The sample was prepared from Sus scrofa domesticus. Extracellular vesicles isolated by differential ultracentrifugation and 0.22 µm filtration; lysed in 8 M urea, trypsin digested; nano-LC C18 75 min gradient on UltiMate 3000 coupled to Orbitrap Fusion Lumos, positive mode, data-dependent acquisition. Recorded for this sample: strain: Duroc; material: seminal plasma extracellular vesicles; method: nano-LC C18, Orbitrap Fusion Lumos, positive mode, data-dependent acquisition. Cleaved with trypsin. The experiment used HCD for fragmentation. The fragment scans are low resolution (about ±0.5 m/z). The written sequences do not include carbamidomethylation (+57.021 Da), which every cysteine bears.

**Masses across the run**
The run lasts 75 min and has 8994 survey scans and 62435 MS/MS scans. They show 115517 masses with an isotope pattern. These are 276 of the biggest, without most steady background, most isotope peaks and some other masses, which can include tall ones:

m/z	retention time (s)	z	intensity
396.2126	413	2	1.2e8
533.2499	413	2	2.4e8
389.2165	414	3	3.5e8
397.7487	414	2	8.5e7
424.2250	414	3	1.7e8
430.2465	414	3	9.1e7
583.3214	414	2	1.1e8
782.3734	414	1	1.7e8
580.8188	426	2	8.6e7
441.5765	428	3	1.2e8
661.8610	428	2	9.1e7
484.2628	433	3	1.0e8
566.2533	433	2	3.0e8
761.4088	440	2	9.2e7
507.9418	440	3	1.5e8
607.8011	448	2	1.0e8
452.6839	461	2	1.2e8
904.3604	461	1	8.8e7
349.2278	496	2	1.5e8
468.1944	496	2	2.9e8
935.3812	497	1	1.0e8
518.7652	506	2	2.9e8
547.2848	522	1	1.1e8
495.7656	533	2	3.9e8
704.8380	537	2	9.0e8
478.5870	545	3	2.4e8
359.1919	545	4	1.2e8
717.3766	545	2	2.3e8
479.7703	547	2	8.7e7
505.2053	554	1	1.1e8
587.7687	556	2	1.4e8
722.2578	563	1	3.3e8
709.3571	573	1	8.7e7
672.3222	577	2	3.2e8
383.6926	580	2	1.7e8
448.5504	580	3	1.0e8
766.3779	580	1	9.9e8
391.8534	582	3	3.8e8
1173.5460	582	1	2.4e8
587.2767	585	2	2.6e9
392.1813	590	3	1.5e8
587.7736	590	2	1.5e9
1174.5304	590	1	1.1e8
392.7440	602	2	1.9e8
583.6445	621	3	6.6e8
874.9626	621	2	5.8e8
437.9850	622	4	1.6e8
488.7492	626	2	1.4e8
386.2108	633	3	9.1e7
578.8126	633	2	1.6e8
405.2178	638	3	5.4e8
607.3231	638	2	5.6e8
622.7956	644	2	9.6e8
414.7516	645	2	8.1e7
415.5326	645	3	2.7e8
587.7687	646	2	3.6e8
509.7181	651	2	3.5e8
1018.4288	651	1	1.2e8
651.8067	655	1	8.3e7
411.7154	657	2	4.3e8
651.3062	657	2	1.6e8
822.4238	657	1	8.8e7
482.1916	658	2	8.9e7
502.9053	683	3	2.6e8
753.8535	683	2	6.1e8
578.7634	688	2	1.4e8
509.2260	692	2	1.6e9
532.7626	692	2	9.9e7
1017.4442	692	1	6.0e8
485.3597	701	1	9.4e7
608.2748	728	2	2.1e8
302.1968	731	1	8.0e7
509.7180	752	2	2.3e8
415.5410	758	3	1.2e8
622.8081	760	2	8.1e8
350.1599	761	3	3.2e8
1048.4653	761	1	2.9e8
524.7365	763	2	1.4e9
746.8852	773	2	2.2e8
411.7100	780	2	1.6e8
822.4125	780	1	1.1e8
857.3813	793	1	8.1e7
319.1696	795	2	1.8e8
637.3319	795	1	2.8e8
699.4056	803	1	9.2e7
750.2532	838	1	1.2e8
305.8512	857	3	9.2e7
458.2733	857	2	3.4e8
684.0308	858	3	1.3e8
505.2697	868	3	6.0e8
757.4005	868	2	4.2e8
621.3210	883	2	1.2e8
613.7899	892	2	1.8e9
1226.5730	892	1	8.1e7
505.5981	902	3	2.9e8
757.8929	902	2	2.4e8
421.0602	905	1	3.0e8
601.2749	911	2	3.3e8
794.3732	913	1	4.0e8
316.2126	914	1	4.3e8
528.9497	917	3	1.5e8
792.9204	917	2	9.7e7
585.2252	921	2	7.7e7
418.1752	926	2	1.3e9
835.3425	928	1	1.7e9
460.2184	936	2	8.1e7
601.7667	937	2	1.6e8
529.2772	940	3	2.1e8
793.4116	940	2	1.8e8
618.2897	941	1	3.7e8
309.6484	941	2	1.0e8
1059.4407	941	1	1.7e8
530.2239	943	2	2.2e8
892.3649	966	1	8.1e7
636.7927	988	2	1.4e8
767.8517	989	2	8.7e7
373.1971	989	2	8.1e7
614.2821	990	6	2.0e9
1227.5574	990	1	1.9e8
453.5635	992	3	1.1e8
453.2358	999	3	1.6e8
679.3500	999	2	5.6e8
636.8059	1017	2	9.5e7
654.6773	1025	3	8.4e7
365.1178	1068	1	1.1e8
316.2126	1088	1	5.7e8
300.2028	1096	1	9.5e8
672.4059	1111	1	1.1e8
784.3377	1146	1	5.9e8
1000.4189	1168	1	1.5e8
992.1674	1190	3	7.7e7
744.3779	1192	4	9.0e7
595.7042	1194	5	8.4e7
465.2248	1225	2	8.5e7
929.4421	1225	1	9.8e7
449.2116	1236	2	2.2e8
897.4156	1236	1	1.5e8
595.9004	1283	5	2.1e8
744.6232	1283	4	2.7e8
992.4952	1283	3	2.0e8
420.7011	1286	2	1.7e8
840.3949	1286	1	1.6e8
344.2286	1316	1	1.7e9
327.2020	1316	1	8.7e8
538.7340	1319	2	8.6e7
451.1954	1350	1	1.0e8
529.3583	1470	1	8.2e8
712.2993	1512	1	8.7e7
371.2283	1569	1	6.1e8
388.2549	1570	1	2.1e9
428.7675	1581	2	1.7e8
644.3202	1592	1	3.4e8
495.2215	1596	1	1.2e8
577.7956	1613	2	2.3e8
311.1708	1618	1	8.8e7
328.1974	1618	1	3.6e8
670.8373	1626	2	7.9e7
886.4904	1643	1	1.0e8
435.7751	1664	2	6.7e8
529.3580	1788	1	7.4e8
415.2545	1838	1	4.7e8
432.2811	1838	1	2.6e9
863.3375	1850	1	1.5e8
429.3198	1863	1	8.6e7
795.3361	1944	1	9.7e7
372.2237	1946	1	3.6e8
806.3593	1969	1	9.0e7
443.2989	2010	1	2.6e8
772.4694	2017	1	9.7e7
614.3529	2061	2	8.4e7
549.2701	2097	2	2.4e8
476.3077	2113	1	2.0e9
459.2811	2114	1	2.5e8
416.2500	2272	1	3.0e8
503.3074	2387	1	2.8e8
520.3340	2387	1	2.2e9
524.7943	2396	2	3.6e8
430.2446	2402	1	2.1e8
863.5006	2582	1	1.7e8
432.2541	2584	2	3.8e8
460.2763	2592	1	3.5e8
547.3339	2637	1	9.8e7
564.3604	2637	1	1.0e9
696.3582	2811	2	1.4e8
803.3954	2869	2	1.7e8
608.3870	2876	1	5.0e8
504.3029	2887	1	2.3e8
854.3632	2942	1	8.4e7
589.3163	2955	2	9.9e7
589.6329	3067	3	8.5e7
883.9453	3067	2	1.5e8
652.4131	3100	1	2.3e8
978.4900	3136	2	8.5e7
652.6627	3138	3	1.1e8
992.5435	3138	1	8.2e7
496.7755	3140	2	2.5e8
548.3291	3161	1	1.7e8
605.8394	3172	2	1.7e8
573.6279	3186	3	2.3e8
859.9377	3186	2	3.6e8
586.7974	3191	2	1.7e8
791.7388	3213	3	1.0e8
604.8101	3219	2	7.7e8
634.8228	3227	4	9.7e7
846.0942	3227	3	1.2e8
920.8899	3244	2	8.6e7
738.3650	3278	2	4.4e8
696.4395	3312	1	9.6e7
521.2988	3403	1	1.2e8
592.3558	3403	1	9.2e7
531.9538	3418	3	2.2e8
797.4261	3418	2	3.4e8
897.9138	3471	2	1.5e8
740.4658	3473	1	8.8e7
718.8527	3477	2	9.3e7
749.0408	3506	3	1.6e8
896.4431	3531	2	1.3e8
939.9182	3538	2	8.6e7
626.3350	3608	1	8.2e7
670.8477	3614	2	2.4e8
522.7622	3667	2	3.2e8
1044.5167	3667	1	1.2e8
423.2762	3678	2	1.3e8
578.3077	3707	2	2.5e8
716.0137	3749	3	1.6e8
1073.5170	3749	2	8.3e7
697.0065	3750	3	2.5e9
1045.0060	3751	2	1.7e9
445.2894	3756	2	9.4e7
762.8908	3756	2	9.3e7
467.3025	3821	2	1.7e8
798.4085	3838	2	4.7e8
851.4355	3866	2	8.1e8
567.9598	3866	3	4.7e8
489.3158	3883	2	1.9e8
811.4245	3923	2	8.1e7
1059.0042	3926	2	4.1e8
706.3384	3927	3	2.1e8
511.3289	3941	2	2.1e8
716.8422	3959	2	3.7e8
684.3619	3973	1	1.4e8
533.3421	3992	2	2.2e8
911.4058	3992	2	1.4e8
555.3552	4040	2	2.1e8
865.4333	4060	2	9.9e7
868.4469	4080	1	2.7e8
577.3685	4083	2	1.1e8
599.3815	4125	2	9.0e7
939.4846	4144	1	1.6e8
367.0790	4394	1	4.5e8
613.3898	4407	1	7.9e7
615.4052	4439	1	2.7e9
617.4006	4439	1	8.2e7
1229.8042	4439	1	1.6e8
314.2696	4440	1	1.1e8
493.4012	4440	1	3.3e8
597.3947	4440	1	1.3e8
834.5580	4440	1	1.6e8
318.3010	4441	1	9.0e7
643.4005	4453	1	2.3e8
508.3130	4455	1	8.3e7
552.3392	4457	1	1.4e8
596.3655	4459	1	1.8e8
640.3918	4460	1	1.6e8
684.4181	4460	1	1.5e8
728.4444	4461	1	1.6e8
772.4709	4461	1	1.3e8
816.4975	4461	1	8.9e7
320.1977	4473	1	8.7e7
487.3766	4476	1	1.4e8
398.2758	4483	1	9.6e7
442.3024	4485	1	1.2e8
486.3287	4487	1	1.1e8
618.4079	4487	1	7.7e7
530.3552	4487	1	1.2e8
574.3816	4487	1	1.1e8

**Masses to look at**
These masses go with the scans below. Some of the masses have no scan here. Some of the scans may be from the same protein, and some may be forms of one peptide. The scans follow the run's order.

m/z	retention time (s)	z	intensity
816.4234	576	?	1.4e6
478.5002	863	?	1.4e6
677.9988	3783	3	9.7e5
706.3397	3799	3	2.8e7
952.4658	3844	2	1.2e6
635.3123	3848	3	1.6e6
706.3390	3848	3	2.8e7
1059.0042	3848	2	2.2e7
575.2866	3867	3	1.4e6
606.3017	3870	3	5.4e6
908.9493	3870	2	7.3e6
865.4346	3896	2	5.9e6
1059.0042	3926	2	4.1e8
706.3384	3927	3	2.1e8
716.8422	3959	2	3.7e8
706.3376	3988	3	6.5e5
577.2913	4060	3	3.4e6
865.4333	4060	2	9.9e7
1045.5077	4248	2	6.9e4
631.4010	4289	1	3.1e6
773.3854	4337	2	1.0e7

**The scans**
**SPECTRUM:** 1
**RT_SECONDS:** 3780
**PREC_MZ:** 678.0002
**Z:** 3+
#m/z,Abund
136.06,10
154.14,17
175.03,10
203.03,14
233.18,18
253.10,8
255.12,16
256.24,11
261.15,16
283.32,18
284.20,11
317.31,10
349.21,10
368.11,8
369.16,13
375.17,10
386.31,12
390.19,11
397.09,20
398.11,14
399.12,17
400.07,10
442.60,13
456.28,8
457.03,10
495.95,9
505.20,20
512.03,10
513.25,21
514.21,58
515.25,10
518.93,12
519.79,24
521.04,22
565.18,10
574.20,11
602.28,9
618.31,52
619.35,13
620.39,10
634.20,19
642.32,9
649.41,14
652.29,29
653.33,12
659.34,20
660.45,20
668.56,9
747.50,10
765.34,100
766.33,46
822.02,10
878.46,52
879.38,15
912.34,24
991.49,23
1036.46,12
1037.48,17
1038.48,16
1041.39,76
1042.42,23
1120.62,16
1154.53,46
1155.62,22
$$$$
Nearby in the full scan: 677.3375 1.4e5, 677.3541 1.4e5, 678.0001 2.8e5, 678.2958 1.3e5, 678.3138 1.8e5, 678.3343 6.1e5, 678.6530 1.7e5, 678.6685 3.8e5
Candidate sequences:
  DSGHPASPYEIIFLRDSQ	high, 99%
Assigned peaks:
765.34 y6
1041.39 b10
618.31 y5
878.46 y7
766.33 y6 isotope
1154.53 b11
652.29 b7
912.34 b9
991.49 y8
1042.42 b10 isotope
1155.62 b11 isotope
397.09 b4
505.20 y4
634.20 b7-H2O or b12++
283.32 b6++
1120.62 y9
879.38 y7 isotope
203.03 b2
619.35 y5 isotope
369.16 a4
653.33 b7 isotope
565.18 b6
175.03 a2
136.06 imm(Y)
375.17 b8++
349.21 y3
642.32 y10++
253.10 y4++

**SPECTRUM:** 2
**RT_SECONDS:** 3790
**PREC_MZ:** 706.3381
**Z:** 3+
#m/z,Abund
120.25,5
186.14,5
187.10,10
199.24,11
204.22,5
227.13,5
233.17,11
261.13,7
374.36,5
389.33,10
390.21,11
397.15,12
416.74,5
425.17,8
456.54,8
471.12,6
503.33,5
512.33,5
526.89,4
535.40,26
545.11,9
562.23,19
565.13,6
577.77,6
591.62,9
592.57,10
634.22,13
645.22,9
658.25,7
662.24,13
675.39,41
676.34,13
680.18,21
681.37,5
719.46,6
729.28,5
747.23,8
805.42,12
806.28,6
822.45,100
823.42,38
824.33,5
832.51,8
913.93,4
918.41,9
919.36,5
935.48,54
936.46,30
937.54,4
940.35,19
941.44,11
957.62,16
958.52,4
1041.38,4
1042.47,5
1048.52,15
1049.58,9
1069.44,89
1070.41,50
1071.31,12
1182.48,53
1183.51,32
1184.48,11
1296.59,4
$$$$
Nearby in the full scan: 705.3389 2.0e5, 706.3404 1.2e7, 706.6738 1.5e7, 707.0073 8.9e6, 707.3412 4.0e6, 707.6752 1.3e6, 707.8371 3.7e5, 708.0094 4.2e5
Candidate sequences:
  DSGHPAS[Formyl]PYEIIFLRDSQG	low, 40%
  DS[Formyl]GHPASPYEIIFLRDSQG	very low, 30%
  [Formyl]-DSGHPASPYEIIFLRDSQG	very low, 20%
Assigned peaks (top candidate):
822.45 y7
1069.44 b10
935.48 y8
1182.48 b11
1070.41 b10 isotope
675.39 y6
823.42 y7 isotope
1183.51 b11 isotope
936.46 y8 isotope
535.40 b10++
680.18 b7
940.35 b9
562.23 y5
957.62 b17++
1048.52 y9
676.34 y6 isotope
397.15 b4
805.42 y7-NH3
941.44 b9 isotope
199.24 b4++
187.10 y2-NH3
389.33 b8++
918.41 y8-NH3
591.62 b11++
1049.58 y9 isotope
658.25 y6-NH3
719.46 y12++
565.13 b6
806.28 y7-NH3 isotope
186.14 y2-H2O
681.37 b7 isotope
919.36 y8-NH3 isotope
204.22 y2
913.93 b16++

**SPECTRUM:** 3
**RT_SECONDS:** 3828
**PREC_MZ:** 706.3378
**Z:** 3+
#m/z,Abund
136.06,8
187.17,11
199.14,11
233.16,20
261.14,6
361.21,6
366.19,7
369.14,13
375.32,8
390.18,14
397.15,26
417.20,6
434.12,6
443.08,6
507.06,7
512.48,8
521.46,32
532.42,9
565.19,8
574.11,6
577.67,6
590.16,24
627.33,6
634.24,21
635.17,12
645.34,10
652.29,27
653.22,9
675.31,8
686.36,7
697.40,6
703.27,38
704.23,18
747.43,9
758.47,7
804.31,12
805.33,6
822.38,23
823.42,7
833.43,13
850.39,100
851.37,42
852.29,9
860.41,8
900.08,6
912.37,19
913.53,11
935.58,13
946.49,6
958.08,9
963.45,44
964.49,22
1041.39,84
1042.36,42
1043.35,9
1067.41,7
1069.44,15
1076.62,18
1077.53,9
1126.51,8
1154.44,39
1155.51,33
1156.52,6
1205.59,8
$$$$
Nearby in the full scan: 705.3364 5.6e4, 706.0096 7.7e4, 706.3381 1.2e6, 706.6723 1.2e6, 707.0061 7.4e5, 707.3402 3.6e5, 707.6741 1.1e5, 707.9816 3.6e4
Compared with scan 1, the neutral mass is about 85.01 Da heavier. Recurring here: that scan's b4, b6, b7, b8++, b9, b10 and b11. Shifted by that mass: that scan's y3 to 434.12 (y4 here), y4 to 590.16 (y5 here), y5 to 703.27 (y6 here), y6 to 850.39 (y7 here), y7 to 963.45 (y8 here).
Candidate sequences:
  DSGHPASPYEIIFLRDS[Formyl]QG	fairly high, 85%
Assigned peaks:
850.39 y7
1041.39 b10
963.45 y8
1042.36 b10 isotope
851.37 y7 isotope
1154.44 b11
703.27 y6
1155.51 b11 isotope
521.46 b10++
652.29 b7
397.15 b4
590.16 y5
964.49 y8 isotope
634.24 b7-H2O or b12++
912.37 b9
1076.62 y9
704.23 y6 isotope
369.14 a4
833.43 b15-H2O++ or y7-NH3
199.14 b4++
913.53 b9 isotope
958.08 y17++
1077.53 y9 isotope
653.22 b7 isotope
375.32 b8++
565.19 b6
136.06 imm(Y)
1205.59 y10
686.36 y6-NH3
900.08 b16++
434.12 y4
577.67 b11++
946.49 y8-NH3

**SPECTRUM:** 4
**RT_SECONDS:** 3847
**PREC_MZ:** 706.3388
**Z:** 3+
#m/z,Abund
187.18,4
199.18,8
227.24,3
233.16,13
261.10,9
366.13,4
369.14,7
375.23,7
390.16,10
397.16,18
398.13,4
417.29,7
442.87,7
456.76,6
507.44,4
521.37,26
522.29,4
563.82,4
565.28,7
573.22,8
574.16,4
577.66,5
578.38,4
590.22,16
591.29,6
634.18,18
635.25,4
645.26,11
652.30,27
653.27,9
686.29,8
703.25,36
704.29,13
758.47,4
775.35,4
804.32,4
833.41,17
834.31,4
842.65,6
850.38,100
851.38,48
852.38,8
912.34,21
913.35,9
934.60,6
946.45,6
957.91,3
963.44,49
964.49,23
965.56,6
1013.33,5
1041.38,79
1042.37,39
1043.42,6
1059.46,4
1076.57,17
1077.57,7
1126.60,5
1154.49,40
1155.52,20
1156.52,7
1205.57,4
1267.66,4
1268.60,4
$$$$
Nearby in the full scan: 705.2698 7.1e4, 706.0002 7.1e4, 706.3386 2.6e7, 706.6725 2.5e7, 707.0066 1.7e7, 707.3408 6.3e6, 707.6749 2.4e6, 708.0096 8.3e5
Same precursor as scan 3 and at about the same time. Recurring here: that scan's b11, b11++, y5, y6, y7, y8, y9 and y10.
Candidate sequences:
  DSGHPASPYEIIFLRDS[Formyl]QG	fairly high, 85%
Assigned peaks:
850.38 y7
1041.38 b10
963.44 y8
851.38 y7 isotope
1154.49 b11
1042.37 b10 isotope
703.25 y6
652.30 b7
521.37 b10++
964.49 y8 isotope
912.34 b9
1155.52 b11 isotope
634.18 b12++ or b7-H2O
397.16 b4
833.41 b15-H2O++ or y7-NH3
1076.57 y9
590.22 y5
704.29 y6 isotope
913.35 b9 isotope
653.27 b7 isotope
573.22 y5-NH3
686.29 y6-NH3
199.18 b4++
565.28 b6
1077.57 y9 isotope
369.14 a4
375.23 b8++
456.76 b9++
946.45 y8-NH3
591.29 y5 isotope
842.65 b15++
577.66 b11++
1267.66 b12
1205.57 y10
1268.60 b12 isotope
398.13 b4 isotope
574.16 y5-NH3 isotope

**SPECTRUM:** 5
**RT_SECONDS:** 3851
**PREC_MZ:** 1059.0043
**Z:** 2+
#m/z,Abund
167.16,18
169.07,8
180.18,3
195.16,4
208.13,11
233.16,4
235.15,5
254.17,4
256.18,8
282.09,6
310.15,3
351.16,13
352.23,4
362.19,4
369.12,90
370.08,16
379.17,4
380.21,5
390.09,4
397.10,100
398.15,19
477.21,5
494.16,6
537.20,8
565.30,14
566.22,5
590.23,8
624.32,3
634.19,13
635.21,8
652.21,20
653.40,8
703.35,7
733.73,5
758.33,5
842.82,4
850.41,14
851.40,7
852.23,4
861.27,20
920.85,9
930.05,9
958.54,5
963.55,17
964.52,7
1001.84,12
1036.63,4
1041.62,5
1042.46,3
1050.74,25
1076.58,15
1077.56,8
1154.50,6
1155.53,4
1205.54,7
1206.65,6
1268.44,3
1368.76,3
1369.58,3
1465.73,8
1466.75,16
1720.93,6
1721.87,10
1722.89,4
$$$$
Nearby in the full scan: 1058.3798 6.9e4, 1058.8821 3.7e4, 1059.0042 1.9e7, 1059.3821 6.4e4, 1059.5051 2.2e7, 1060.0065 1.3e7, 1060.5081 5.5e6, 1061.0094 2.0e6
The same neutral mass as scan 4, in a different charge state and at about the same time. Recurring here: scan 4's b10, b11, y5, y6, y7, y8, y9 and y10.
Candidate sequences:
  DSGHPASPYEIIFLRDS[Formyl]QG	fairly high, 85%
Assigned peaks:
397.10 b4
369.12 a4
861.27 y15++
652.21 b7
398.15 b4 isotope
963.55 y8
1076.58 y9
565.30 b6
850.41 y7
634.19 b7-H2O
1001.84 y18++
653.40 b7 isotope
590.23 y5
537.20 a6
1077.56 y9 isotope
1465.73 y12
1205.54 y10
703.35 y6
851.40 y7 isotope
964.52 y8 isotope
494.16 b5
1154.50 b11
1206.65 y10 isotope
1720.93 y15
566.22 b6 isotope
477.21 b5-NH3
1041.62 b10
379.17 b4-H2O
1155.53 b11 isotope
1042.46 b10 isotope
1368.76 y11
1369.58 y11 isotope
624.32 a7

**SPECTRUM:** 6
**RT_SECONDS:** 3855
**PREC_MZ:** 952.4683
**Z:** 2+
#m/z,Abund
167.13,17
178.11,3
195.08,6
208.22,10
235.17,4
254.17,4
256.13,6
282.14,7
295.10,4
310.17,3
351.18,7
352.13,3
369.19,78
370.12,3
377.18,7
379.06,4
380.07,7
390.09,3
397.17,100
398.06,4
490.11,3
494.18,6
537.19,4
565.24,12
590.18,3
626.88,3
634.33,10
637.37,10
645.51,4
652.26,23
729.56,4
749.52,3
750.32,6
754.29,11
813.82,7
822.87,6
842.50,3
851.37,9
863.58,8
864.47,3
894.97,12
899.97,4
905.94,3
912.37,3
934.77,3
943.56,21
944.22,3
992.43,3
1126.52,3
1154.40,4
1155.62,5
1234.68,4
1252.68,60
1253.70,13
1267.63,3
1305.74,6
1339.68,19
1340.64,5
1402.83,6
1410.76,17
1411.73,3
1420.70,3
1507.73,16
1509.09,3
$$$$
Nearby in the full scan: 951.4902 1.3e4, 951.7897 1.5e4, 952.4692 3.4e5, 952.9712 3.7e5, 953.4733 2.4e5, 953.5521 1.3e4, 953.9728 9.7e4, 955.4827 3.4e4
Compared with scan 1, this peptide measures about 128.06 Da lighter. The peaks in common include scan 1's b4, b6, b7, b9 and b11. Shifted by that mass: that scan's y4 to 377.18 (y3 here), y6 to 637.37 (y5 here), y7 to 750.32 (y6 here), y8 to 863.58 (y7 here).
Candidate sequences:
  DSGHPASPYEIIFLRDS	high, 99%
Assigned peaks:
397.17 b4
369.19 a4
1252.68 y10
652.26 b7
943.56 parent-H2O++
1339.68 y11
1410.76 y12
1507.73 y13
1253.70 y10 isotope
894.97 y16++
565.24 b6
754.29 y13++
637.37 y5
634.33 b7-H2O or b12++
851.37 y15++
863.58 y7
377.18 y3
494.18 b5
750.32 y6
822.87 y14++
1155.62 y9
1340.64 y11 isotope
398.06 b4 isotope
379.06 b4-H2O
1234.68 y10-H2O
1154.40 b11
537.19 a6
626.88 y10++
1126.52 a11
1267.63 b12
1411.73 y12 isotope
912.37 b9
864.47 y7 isotope

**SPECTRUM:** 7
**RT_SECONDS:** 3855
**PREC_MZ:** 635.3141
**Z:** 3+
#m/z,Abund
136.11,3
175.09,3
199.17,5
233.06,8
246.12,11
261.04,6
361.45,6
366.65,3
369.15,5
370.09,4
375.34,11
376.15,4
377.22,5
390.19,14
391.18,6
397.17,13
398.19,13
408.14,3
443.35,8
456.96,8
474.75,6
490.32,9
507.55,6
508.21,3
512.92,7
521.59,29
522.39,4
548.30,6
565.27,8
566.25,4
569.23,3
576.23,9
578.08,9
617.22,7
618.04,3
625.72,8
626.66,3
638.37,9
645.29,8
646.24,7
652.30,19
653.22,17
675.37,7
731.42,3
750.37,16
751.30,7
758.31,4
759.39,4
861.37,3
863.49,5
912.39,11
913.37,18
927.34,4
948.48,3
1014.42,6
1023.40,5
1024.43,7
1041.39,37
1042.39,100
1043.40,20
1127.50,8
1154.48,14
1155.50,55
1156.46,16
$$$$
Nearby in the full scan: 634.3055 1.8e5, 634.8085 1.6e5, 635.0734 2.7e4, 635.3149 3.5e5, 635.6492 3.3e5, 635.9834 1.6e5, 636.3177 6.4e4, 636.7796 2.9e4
Same neutral mass as scan 6, in a different charge state and at about the same time. The peaks in common include that scan's b6, b7, b9, b11, y3, y6, y7 and y9.
Candidate sequences:
  DSGHPASPYEIIFLRDS	high, 99%
Assigned peaks:
1155.50 y9
1041.39 b10
521.59 b10++
652.30 b7
750.37 y6
1156.46 y9 isotope
1154.48 b11
397.17 b4
246.12 y4++
912.39 b9
375.34 b8++
578.08 b11++ or y9++
490.32 y4
456.96 b9++
565.27 b6
751.30 y6 isotope
199.17 b4++
863.49 y7
377.22 y3
1023.40 b10-H2O
369.15 a4
136.11 imm(Y)
175.09 a2

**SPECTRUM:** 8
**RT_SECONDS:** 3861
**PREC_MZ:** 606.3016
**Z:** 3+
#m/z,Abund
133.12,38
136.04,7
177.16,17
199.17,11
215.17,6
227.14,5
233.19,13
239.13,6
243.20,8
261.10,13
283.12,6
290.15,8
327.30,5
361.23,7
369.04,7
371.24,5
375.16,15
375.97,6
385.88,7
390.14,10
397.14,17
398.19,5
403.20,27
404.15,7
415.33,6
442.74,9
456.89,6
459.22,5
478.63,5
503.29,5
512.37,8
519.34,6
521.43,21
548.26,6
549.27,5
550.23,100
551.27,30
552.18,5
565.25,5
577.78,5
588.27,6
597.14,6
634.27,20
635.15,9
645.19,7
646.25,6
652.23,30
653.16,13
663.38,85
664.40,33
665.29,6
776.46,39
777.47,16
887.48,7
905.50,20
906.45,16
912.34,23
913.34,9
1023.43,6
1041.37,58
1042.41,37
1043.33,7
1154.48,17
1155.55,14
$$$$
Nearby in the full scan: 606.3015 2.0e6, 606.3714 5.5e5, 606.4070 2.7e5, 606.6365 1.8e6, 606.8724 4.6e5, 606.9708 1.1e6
Against scan 7, the neutral mass is about 87.04 Da lighter. Recurring here: scan 7's b6, b7, b8++, b9, b9++, b10, b10++ and b11. Moved by the same mass: scan 7's y3 to 290.15 (y2 here), y4 to 403.20 (y3 here), y6 to 663.38 (y5 here), y7 to 776.46 (y6 here).
Candidate sequences:
  DSGHPASPYEIIFLRD	high, 99%
Assigned peaks:
550.23 y4
663.38 y5
1041.37 b10
776.46 y6
1042.41 b10 isotope
664.40 y5 isotope
551.27 y4 isotope
652.23 b7
403.20 y3
912.34 b9
521.43 b10++
905.50 y7
634.27 b7-H2O or b12++
397.14 b4
1154.48 b11
777.47 y6 isotope
375.16 b8++
1155.55 b11 isotope
653.16 b7 isotope
199.17 b4++
913.34 b9 isotope
290.15 y2
512.37 b10-H2O++
404.15 y3 isotope
136.04 imm(Y)
887.48 y7-H2O
283.12 b6++
1023.43 b10-H2O
456.89 b9++
398.19 b4 isotope
565.25 b6
577.78 b11++

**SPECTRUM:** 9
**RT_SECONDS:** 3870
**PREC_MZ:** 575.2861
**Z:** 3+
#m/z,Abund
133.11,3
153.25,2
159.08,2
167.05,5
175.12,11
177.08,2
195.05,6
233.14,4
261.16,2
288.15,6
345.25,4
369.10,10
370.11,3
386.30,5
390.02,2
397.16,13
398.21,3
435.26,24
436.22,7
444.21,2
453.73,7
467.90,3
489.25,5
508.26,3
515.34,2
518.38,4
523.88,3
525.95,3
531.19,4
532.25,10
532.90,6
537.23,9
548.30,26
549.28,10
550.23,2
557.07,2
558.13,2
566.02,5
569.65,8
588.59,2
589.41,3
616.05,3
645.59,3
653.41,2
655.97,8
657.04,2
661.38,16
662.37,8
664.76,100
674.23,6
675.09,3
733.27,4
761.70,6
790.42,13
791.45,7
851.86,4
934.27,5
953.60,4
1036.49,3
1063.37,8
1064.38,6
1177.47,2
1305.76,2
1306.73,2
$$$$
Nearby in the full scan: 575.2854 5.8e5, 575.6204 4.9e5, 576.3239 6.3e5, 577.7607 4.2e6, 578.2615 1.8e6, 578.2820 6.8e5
Candidate sequences: unassigned

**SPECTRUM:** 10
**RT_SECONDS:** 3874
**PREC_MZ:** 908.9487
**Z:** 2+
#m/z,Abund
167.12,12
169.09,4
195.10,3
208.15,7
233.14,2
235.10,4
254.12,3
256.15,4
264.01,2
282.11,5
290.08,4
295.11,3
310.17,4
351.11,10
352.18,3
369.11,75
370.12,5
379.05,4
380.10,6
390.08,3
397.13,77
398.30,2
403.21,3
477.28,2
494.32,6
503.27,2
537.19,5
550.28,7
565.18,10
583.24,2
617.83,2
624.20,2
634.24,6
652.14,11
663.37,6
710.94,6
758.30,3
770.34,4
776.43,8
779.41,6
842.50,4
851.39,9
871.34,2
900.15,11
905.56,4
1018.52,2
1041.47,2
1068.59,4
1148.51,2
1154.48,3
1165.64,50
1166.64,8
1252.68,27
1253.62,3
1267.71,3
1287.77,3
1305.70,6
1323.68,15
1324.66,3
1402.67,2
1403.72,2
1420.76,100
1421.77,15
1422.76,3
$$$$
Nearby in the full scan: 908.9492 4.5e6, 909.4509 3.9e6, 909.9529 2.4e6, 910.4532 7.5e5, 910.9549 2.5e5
The same neutral mass as scan 8, in a different charge state and at about the same time. Recurring here: that scan's b10, b11, y2, y3, y4, y5, y6 and y7.
Candidate sequences:
  DSGHPASPYEIIFLRD	high, 99%
Assigned peaks:
1420.76 y12
397.13 b4
369.11 a4
1165.64 y9
1252.68 y10
1421.77 y12 isotope
1323.68 y11
652.14 b7
900.15 parent-H2O++
565.18 b6
851.39 y15++
776.43 y6
1166.64 y9 isotope
550.28 y4
634.24 b7-H2O
494.32 b5
380.10 b4-NH3
779.41 y13++
710.94 y12++
663.37 y5
1305.70 y11-H2O
537.19 a6
1068.59 y8
379.05 b4-H2O
905.56 y7
290.08 y2
1253.62 y10 isotope
1324.66 y11 isotope
1267.71 b12
403.21 y3
1154.48 b11
1403.72 y12-NH3
1041.47 b10
398.30 b4 isotope
1402.67 y12-H2O

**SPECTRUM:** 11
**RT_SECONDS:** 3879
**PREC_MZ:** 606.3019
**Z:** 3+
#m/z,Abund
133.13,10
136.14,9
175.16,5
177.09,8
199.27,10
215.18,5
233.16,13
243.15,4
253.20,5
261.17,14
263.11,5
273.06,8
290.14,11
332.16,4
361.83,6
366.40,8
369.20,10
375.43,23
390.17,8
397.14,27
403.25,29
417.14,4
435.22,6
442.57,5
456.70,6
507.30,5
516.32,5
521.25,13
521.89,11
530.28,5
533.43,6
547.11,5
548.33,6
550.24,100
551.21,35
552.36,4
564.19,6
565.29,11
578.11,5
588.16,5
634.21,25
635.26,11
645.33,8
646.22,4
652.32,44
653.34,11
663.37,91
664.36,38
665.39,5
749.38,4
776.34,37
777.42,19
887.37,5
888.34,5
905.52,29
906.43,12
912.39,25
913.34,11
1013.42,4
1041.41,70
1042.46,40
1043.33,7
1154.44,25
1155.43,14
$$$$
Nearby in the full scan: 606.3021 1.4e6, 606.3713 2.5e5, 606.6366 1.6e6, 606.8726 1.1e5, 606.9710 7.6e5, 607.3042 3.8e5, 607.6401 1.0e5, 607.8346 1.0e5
Same precursor as scan 8 and at about the same time. Recurring here: scan 8's b10++, b11, y2, y3, y4, y5, y6 and y7.
Candidate sequences:
  DSGHPASPYEIIFLRD	high, 99%
Assigned peaks:
550.24 y4
663.37 y5
1041.41 b10
652.32 b7
1042.46 b10 isotope
664.36 y5 isotope
776.34 y6
551.21 y4 isotope
905.52 y7
403.25 y3
397.14 b4
912.39 b9
634.21 b7-H2O or b12++
1154.44 b11
375.43 b8++
777.42 y6 isotope
1155.43 b11 isotope
521.25 b10++
906.43 y7 isotope
653.34 b7 isotope
913.34 b9 isotope
565.29 b6
290.14 y2
199.27 b4++
369.20 a4
136.14 imm(Y)
645.33 y5-H2O
366.40 b8-H2O++
273.06 y2-NH3
456.70 b9++
646.22 y5-H2O isotope
332.16 y5++
749.38 b8

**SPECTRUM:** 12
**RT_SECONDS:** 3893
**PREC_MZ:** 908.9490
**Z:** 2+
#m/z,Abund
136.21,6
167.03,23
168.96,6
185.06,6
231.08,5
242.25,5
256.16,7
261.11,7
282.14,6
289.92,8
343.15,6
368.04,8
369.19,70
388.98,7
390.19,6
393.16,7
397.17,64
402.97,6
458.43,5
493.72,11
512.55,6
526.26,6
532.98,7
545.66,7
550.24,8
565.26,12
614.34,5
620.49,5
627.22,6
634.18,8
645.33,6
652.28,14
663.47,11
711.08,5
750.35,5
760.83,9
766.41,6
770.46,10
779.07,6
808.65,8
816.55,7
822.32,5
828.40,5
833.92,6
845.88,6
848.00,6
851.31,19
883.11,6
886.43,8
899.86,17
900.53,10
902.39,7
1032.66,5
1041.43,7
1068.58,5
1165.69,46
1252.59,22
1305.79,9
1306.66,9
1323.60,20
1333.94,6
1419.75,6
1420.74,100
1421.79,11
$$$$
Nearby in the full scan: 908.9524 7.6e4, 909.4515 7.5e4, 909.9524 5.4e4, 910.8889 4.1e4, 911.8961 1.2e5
The same neutral mass as scan 11, at another charge and at about the same time. The peaks in common include scan 11's b4, b6, b7, b10, y4 and y5.
Candidate sequences:
  DSGHPASPYEIIFLRD	high, 99%
Assigned peaks:
1420.74 y12
369.19 a4
397.17 b4
1165.69 y9
1252.59 y10
1323.60 y11
851.31 y15++
899.86 parent-H2O++
652.28 b7
565.26 b6
1421.79 y12 isotope
663.47 y5
770.46 y13-H2O++
1306.66 y11-NH3
1305.79 y11-H2O
550.24 y4
634.18 b7-H2O
1041.43 b10
645.33 y5-H2O
136.21 imm(Y)
185.06 b2-H2O
1068.58 y8
242.25 b3-H2O
711.08 y12++

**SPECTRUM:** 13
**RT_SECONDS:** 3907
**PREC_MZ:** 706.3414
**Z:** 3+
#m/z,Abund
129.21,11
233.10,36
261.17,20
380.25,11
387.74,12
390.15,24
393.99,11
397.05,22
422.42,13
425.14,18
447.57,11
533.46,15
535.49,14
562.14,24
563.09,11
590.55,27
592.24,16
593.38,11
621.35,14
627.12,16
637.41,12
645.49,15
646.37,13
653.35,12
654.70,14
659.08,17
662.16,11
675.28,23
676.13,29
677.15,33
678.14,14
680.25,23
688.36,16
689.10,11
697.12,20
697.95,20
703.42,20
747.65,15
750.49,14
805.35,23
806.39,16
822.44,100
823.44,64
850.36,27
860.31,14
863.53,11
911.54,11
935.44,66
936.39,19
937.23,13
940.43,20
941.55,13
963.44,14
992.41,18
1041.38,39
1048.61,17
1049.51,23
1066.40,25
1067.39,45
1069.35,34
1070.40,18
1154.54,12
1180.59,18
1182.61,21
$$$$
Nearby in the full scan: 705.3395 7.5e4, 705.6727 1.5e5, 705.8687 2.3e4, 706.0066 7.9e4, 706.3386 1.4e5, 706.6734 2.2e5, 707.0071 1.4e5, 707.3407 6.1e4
Candidate sequences:
  [Formyl]-DSGHPASPYEIIFLRDSQG	low, 45%
  DS[Formyl]GHPASPYEIIFLRDSQG	very low, 15%
Assigned peaks (top candidate):
822.44 y7
935.44 y8
823.44 y7 isotope
1069.35 b10
562.14 y5
675.28 y6
680.25 b7
805.35 y7-NH3
1182.61 b11
940.43 b9
936.39 y8 isotope
1070.40 b10 isotope
425.14 b4
1048.61 y9
592.24 b11++
535.49 b10++
941.55 b9 isotope
563.09 y5 isotope

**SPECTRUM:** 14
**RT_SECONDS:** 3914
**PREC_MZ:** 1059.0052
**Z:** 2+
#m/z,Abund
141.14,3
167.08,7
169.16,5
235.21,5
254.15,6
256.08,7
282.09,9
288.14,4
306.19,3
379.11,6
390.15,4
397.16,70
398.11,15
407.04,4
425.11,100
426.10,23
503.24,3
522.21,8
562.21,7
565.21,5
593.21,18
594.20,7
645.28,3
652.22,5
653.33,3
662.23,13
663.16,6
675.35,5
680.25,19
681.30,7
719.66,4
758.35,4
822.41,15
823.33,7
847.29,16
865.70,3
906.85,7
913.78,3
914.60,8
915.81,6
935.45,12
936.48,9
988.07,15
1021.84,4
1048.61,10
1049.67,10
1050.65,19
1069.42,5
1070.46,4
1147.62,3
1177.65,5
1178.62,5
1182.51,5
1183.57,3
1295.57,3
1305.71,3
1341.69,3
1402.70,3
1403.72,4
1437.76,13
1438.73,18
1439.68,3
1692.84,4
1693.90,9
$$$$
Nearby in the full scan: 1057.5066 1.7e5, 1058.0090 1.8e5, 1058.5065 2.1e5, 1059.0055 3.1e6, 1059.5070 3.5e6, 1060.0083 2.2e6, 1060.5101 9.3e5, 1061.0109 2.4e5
Candidate sequences:
  [Formyl]-DSGHPASPYEIIFLRDSQG	medium, 80%
  DS[Formyl]GHPASPYEIIFLRDSQG	very low, 5%
Assigned peaks (top candidate):
425.11 b4
397.16 a4
426.10 b4 isotope
680.25 b7
593.21 b6
847.29 y15++ or b15-H2O++
822.41 y7
662.23 b7-H2O
1437.76 y12
935.45 y8
1049.67 parent-H2O++
1048.61 y9
1693.90 b15-H2O
522.21 b5
562.21 y5
681.30 b7 isotope
594.20 b6 isotope
823.33 y7 isotope
663.16 b7-H2O isotope
652.22 a7
565.21 a6
1177.65 y10
675.35 y6
1182.51 b11
1069.42 b10
288.14 b3
407.04 b4-H2O
1692.84 y15
1183.57 b11 isotope
1295.57 b12

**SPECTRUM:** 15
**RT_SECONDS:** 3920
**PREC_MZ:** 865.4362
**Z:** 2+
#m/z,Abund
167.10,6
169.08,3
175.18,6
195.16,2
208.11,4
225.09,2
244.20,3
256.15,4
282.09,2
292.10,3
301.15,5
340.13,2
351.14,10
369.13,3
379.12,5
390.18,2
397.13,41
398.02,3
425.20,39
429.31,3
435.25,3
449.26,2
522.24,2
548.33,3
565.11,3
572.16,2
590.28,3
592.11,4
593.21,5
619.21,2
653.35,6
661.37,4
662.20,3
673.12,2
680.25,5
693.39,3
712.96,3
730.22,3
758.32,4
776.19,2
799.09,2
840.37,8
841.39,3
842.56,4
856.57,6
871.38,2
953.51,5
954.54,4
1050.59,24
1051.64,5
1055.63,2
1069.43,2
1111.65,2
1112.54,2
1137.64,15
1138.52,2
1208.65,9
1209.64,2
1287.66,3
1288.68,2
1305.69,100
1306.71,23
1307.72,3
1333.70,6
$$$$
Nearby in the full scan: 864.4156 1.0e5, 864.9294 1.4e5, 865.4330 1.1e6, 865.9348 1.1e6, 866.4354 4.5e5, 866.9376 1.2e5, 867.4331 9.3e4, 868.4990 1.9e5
Candidate sequences:
  [Formyl]-DSGHPASPYEIIFLR	medium, 80%
  DS[Formyl]GHPASPYEIIFLR	very low, 5%
Assigned peaks (top candidate):
1305.69 y11
397.13 a4
425.20 b4
1050.59 y8
1306.71 y11 isotope
1137.64 y9
1208.65 y10
175.18 y1
856.57 parent-H2O++
653.35 y11++
1051.64 y8 isotope
953.51 y7
593.21 b6
680.25 b7
661.37 y5
954.54 y7 isotope
435.25 y3
548.33 y4
1287.66 y11-H2O
522.24 b5
1138.52 y9 isotope
1209.64 y10 isotope
1069.43 b10

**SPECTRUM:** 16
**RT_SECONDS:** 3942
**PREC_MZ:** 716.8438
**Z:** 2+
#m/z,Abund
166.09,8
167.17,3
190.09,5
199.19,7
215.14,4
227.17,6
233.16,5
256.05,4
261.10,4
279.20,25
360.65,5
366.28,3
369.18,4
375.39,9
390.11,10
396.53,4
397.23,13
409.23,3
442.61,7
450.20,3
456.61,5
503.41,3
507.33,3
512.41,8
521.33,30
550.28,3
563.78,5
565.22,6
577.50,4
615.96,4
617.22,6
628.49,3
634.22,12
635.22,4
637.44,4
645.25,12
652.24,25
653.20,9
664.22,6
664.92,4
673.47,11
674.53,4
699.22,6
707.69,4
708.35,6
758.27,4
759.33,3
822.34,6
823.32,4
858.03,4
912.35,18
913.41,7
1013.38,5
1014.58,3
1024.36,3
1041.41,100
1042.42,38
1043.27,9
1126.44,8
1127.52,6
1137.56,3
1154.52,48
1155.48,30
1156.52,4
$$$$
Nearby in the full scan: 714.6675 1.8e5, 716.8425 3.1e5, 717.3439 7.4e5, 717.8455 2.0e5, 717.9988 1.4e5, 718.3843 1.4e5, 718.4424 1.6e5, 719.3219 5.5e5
Against scan 10, this peptide measures about 384.21 Da lighter. Recurring here: scan 10's b4, b6, b7, b10 and b11. Moved by the same mass: that scan's y4 to 166.09 (y1 here), y5 to 279.20 (y2 here), y7 to 521.33 (y4 here).
Candidate sequences:
  DSGHPASPYEIIF	high, 99%
Assigned peaks:
1041.41 b10
1154.52 b11
1042.42 b10 isotope
1155.48 b11 isotope
521.33 y4
279.20 y2
652.24 b7
912.35 b9
397.23 b4
634.22 b7-H2O
375.39 b8++
653.20 b7 isotope
166.09 y1
1126.44 a11
913.41 b9 isotope
565.22 b6
261.10 y2-H2O
635.22 b7-H2O isotope
615.96 y11++
369.18 a4

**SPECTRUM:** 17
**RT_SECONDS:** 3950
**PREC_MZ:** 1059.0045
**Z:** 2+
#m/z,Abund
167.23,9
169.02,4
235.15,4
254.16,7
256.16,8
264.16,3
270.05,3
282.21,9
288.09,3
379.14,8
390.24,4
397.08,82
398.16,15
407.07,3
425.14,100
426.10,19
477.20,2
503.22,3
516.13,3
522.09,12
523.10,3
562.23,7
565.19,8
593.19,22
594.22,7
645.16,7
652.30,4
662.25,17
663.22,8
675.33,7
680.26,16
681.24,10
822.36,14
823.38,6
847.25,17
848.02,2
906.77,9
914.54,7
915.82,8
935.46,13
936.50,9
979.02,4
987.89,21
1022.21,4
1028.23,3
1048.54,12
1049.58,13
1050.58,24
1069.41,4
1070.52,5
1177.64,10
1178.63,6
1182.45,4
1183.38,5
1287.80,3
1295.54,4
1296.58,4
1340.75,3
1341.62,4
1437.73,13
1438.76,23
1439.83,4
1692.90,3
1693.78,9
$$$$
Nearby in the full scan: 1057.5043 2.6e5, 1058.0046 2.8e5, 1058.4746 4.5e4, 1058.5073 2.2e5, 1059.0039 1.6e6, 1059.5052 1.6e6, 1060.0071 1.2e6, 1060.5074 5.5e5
Candidate sequences:
  [Formyl]-DSGHPASPYEIIFLRDSQG	fairly high, 85%
Assigned peaks:
425.14 b4
397.08 a4
593.19 b6
987.89 y18++
426.10 b4 isotope
662.25 b7-H2O
680.26 b7
822.36 y7
1437.73 y12
935.46 y8
522.09 b5
1048.54 y9
1177.64 y10
936.50 y8 isotope
1693.78 b15-H2O
915.82 y16++
565.19 a6
675.33 y6
562.23 y5
594.22 b6 isotope
1178.63 y10 isotope
823.38 y7 isotope
1182.45 b11
652.30 a7
1295.54 b12
1069.41 b10
407.07 b4-H2O
1692.90 y15
288.09 b3
1340.75 y11
270.05 b3-H2O
523.10 b5 isotope

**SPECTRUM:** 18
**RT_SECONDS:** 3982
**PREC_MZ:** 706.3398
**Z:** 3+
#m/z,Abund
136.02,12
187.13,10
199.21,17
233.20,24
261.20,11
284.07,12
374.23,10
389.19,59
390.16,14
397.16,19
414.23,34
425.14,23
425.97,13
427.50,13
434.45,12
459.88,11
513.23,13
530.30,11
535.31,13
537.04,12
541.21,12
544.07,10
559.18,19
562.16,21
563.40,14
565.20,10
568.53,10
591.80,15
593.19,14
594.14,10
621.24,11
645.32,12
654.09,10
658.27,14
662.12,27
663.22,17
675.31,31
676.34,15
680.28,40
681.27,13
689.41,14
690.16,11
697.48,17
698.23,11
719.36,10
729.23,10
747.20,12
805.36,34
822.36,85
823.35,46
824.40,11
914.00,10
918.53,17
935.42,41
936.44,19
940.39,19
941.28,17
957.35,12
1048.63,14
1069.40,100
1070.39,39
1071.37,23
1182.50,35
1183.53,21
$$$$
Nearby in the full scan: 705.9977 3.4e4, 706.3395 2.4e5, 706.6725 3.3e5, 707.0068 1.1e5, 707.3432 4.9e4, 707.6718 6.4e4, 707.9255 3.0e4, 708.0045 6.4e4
Candidate sequences:
  [Formyl]-DSGHPASPYEIIFLRDSQG	very low, 25%
  DSGHPAS[Formyl]PYEIIFLRDSQG	very low, 25%
  DS[Formyl]GHPASPYEIIFLRDSQG	very low, 15%
Assigned peaks (top candidate):
1069.40 b10
822.36 y7
389.19 b8++
823.35 y7 isotope
935.42 y8
680.28 b7
1070.39 b10 isotope
1182.50 b11
805.36 y7-NH3
675.31 y6
425.14 b4
1183.53 b11 isotope
562.16 y5
940.39 b9
936.44 y8 isotope
397.16 a4
676.34 y6 isotope
591.80 b11++
658.27 y6-NH3
593.19 b6
1048.63 y9
535.31 b10++
681.27 b7 isotope
136.02 imm(Y)
957.35 b17++
719.36 y12++
914.00 b16++
565.20 a6

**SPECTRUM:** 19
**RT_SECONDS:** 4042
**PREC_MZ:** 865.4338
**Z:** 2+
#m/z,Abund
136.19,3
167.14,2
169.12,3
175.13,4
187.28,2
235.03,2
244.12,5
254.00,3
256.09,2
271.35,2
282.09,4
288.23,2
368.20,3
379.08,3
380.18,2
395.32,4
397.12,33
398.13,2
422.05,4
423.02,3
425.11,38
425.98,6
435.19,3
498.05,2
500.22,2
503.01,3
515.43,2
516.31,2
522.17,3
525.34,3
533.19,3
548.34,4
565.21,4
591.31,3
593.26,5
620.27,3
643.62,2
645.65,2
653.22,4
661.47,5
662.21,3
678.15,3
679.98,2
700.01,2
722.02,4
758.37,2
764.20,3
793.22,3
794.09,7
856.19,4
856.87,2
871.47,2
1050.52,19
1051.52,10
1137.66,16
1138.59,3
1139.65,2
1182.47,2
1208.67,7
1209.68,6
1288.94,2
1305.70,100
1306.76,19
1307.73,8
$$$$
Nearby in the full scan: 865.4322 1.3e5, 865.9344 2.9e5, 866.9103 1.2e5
Relative to scan 17, this peptide measures about 387.14 Da lighter. Shared peaks include scan 17's b4, b5, b6 and b11. Moved by the same mass: scan 17's y5 to 175.13 (y1 here), y6 to 288.23 (y2 here), y7 to 435.19 (y3 here), y8 to 548.34 (y4 here), y9 to 661.47 (y5 here).
Candidate sequences:
  [Formyl]-DSGHPASPYEIIFLR	fairly high, 85%
Assigned peaks:
1305.70 y11
425.11 b4
397.12 a4
1050.52 y8
1306.76 y11 isotope
1137.66 y9
1051.52 y8 isotope
794.09 y14++
1208.67 y10
425.98 b4 isotope
1209.68 y10 isotope
661.47 y5
593.26 b6
175.13 y1
548.34 y4
565.21 a6
662.21 b7-H2O
522.17 b5
435.19 y3
1138.59 y9 isotope
136.19 imm(Y)
288.23 y2
1182.47 b11

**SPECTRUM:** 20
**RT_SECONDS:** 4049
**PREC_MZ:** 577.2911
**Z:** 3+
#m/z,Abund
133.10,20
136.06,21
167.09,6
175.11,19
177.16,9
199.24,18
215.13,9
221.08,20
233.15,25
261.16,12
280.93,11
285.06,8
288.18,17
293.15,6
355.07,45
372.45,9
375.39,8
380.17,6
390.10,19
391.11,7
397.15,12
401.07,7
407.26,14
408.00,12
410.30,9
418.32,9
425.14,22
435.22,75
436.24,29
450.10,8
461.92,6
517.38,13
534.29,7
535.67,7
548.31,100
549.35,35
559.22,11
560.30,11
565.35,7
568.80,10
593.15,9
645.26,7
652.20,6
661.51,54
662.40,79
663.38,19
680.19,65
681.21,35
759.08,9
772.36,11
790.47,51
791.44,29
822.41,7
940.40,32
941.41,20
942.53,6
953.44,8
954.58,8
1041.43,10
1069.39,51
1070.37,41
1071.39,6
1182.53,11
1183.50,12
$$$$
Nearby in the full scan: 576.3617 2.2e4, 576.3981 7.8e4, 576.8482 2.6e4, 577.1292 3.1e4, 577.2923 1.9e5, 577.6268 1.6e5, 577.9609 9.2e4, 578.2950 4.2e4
Candidate sequences:
  [Formyl]-DSGHPASPYEIIFLR	very low, 35%
  DS[Formyl]GHPASPYEIIFLR	very low, 20%
  DSGHPAS[Formyl]PYEIIFLR	very low, 15%
Assigned peaks (top candidate):
548.31 y4
435.22 y3
680.19 b7
661.51 y5
790.47 y6
1069.39 b10
1070.37 b10 isotope
549.35 y4 isotope
681.21 b7 isotope
940.40 b9
791.44 y6 isotope
436.24 y3 isotope
425.14 b4
136.06 imm(Y)
941.41 b9 isotope
175.11 y1
288.18 y2
397.15 a4
560.30 y9-H2O++
772.36 y6-H2O
1182.53 b11
418.32 y3-NH3
593.15 b6
953.44 y7
535.67 b10++
380.17 b8-H2O++
461.92 b9-H2O++

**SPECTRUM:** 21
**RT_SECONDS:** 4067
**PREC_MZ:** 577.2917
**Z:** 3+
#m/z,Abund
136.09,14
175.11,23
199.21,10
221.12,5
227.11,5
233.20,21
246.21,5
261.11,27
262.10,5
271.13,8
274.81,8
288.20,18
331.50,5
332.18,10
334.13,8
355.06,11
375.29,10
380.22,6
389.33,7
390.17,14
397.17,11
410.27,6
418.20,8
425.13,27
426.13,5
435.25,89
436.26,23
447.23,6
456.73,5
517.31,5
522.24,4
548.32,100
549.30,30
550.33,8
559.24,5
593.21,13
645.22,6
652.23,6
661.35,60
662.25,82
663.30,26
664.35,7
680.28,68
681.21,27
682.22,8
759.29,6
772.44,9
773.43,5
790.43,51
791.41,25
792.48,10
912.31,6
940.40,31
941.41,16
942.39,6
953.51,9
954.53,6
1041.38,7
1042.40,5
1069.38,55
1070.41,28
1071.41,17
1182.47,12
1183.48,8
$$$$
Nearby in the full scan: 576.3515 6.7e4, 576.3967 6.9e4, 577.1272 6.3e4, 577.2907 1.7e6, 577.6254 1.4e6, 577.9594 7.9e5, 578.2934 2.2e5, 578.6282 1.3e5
Candidate sequences:
  [Formyl]-DSGHPASPYEIIFLR	low, 40%
  DS[Formyl]GHPASPYEIIFLR	very low, 20%
Assigned peaks (top candidate):
548.32 y4
435.25 y3
662.25 b7-H2O
680.28 b7
661.35 y5
1069.38 b10
790.43 y6
940.40 b9
549.30 y4 isotope
1070.41 b10 isotope
425.13 b4
681.21 b7 isotope
663.30 b7-H2O isotope
791.41 y6 isotope
175.11 y1
436.26 y3 isotope
288.20 y2
941.41 b9 isotope
136.09 imm(Y)
593.21 b6
1182.47 b11
397.17 a4
953.51 y7
772.44 y6-H2O
418.20 y3-NH3
1183.48 b11 isotope
274.81 y4++
271.13 y2-NH3
389.33 b8++
380.22 b8-H2O++
759.29 b8-H2O
954.53 y7 isotope
426.13 b4 isotope
522.24 b5

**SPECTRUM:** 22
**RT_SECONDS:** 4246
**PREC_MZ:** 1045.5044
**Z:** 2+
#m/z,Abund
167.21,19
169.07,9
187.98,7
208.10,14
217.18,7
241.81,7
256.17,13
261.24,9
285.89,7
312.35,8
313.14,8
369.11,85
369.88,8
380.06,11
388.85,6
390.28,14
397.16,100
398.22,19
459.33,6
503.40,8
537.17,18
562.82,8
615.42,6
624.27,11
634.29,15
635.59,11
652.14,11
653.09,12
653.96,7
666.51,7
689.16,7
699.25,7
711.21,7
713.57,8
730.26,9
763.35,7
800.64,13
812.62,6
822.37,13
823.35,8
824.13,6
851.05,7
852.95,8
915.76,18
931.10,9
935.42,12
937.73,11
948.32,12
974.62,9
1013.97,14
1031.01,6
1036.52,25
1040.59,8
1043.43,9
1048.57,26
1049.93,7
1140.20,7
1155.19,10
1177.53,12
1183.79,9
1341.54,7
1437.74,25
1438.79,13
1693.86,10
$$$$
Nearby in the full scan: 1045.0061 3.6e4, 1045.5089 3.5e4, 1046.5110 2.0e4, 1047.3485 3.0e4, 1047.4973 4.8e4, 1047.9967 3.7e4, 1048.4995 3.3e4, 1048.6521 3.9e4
Candidate sequences:
  DSGHPASPYEIIFLRDSQG at M+1	medium, 70%
Assigned peaks:
397.16 b4
369.11 a4
1048.57 y9
1437.74 y12
398.22 b4 isotope
915.76 y16++
537.17 a6
634.29 b7-H2O or b12++
1438.79 y12 isotope
822.37 y7
935.42 y8
1177.53 y10
380.06 b4-NH3
652.14 b7
624.27 a7
823.35 y7 isotope
763.35 y13++

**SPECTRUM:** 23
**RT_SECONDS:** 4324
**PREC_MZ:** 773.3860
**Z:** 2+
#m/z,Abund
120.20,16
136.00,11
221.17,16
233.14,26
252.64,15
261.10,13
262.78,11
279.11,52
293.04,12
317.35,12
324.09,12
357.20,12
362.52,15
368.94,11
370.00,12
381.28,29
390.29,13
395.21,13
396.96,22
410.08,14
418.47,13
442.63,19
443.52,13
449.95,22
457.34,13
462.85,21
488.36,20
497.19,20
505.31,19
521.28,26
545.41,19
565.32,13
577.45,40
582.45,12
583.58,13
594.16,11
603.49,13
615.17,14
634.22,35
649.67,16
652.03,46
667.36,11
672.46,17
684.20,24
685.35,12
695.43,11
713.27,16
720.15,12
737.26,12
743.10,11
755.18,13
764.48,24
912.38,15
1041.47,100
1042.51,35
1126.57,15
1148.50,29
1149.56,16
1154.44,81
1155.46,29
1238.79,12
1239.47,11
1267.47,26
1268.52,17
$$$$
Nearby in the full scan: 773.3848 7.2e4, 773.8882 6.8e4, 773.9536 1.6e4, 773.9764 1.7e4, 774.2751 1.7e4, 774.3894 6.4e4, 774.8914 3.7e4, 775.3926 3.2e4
Relative to scan 16, this peptide measures about 113.08 Da heavier. Recurring here: that scan's b4, b6, b7, b9, b10 and b11. Shifted by that mass, divided by the ion's charge: scan 16's y1 to 279.11 (y2 here), y4 to 634.22 (y5 here), y11++ to 672.46 (y12++ here).
Candidate sequences:
  DSGHPASPYEIIFL	high, 99%
Assigned peaks:
1041.47 b10
1154.44 b11
279.11 y2
652.03 b7
634.22 y5
1042.51 b10 isotope
1155.46 b11 isotope
1267.47 b12
764.48 parent-H2O++
396.96 b4
505.31 y4
1268.52 b12 isotope
672.46 y12++
120.20 imm(F)
912.38 b9
261.10 y2-H2O
565.32 b6
136.00 imm(Y)
368.94 a4

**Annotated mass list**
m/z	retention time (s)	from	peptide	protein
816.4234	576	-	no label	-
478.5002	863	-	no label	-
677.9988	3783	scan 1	DSGHPASPYEIIFLRDSQ	Major seminal plasma glycoprotein PSP-I (P35495)
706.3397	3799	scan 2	DSGHPAS[Formyl]PYEIIFLRDSQG (site uncertain)	Major seminal plasma glycoprotein PSP-I (P35495)
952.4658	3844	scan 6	DSGHPASPYEIIFLRDS	Major seminal plasma glycoprotein PSP-I (P35495)
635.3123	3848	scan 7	DSGHPASPYEIIFLRDS	Major seminal plasma glycoprotein PSP-I (P35495)
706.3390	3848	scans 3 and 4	DSGHPASPYEIIFLRDS[Formyl]QG	Major seminal plasma glycoprotein PSP-I (P35495)
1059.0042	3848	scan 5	DSGHPASPYEIIFLRDS[Formyl]QG	Major seminal plasma glycoprotein PSP-I (P35495)
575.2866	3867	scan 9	no label	-
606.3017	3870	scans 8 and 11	DSGHPASPYEIIFLRD	Major seminal plasma glycoprotein PSP-I (P35495)
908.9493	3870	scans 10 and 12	DSGHPASPYEIIFLRD	Major seminal plasma glycoprotein PSP-I (P35495)
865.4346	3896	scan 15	[Formyl]-DSGHPASPYEIIFLR (site uncertain)	Major seminal plasma glycoprotein PSP-I (P35495)
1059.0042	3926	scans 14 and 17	[Formyl]-DSGHPASPYEIIFLRDSQG	Major seminal plasma glycoprotein PSP-I (P35495)
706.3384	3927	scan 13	[Formyl]-DSGHPASPYEIIFLRDSQG (only a guess)	Major seminal plasma glycoprotein PSP-I (P35495), if the peptide is right
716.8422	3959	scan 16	DSGHPASPYEIIF	Major seminal plasma glycoprotein PSP-I (P35495)
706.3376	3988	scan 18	[Formyl]-DSGHPASPYEIIFLRDSQG (only a guess)	Major seminal plasma glycoprotein PSP-I (P35495), if the peptide is right
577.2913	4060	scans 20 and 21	[Formyl]-DSGHPASPYEIIFLR (only a guess)	Major seminal plasma glycoprotein PSP-I (P35495), if the peptide is right
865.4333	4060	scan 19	[Formyl]-DSGHPASPYEIIFLR	Major seminal plasma glycoprotein PSP-I (P35495)
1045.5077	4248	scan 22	DSGHPASPYEIIFLRDSQG at M+1 (uncertain)	Major seminal plasma glycoprotein PSP-I (P35495), if the peptide is right
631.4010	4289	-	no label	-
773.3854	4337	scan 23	DSGHPASPYEIIFL	Major seminal plasma glycoprotein PSP-I (P35495)

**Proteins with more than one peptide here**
- Scans 1, 2, 3, 4, 5, 6, 7, 8, 10, 11, 12, 14, 15, 16, 17, 19 and 23: 7 peptides of Major seminal plasma glycoprotein PSP-I (P35495). These scans cover residues 115-133 of its 133 residues. Scans 13, 18, 20, 21 and 22 may belong here too.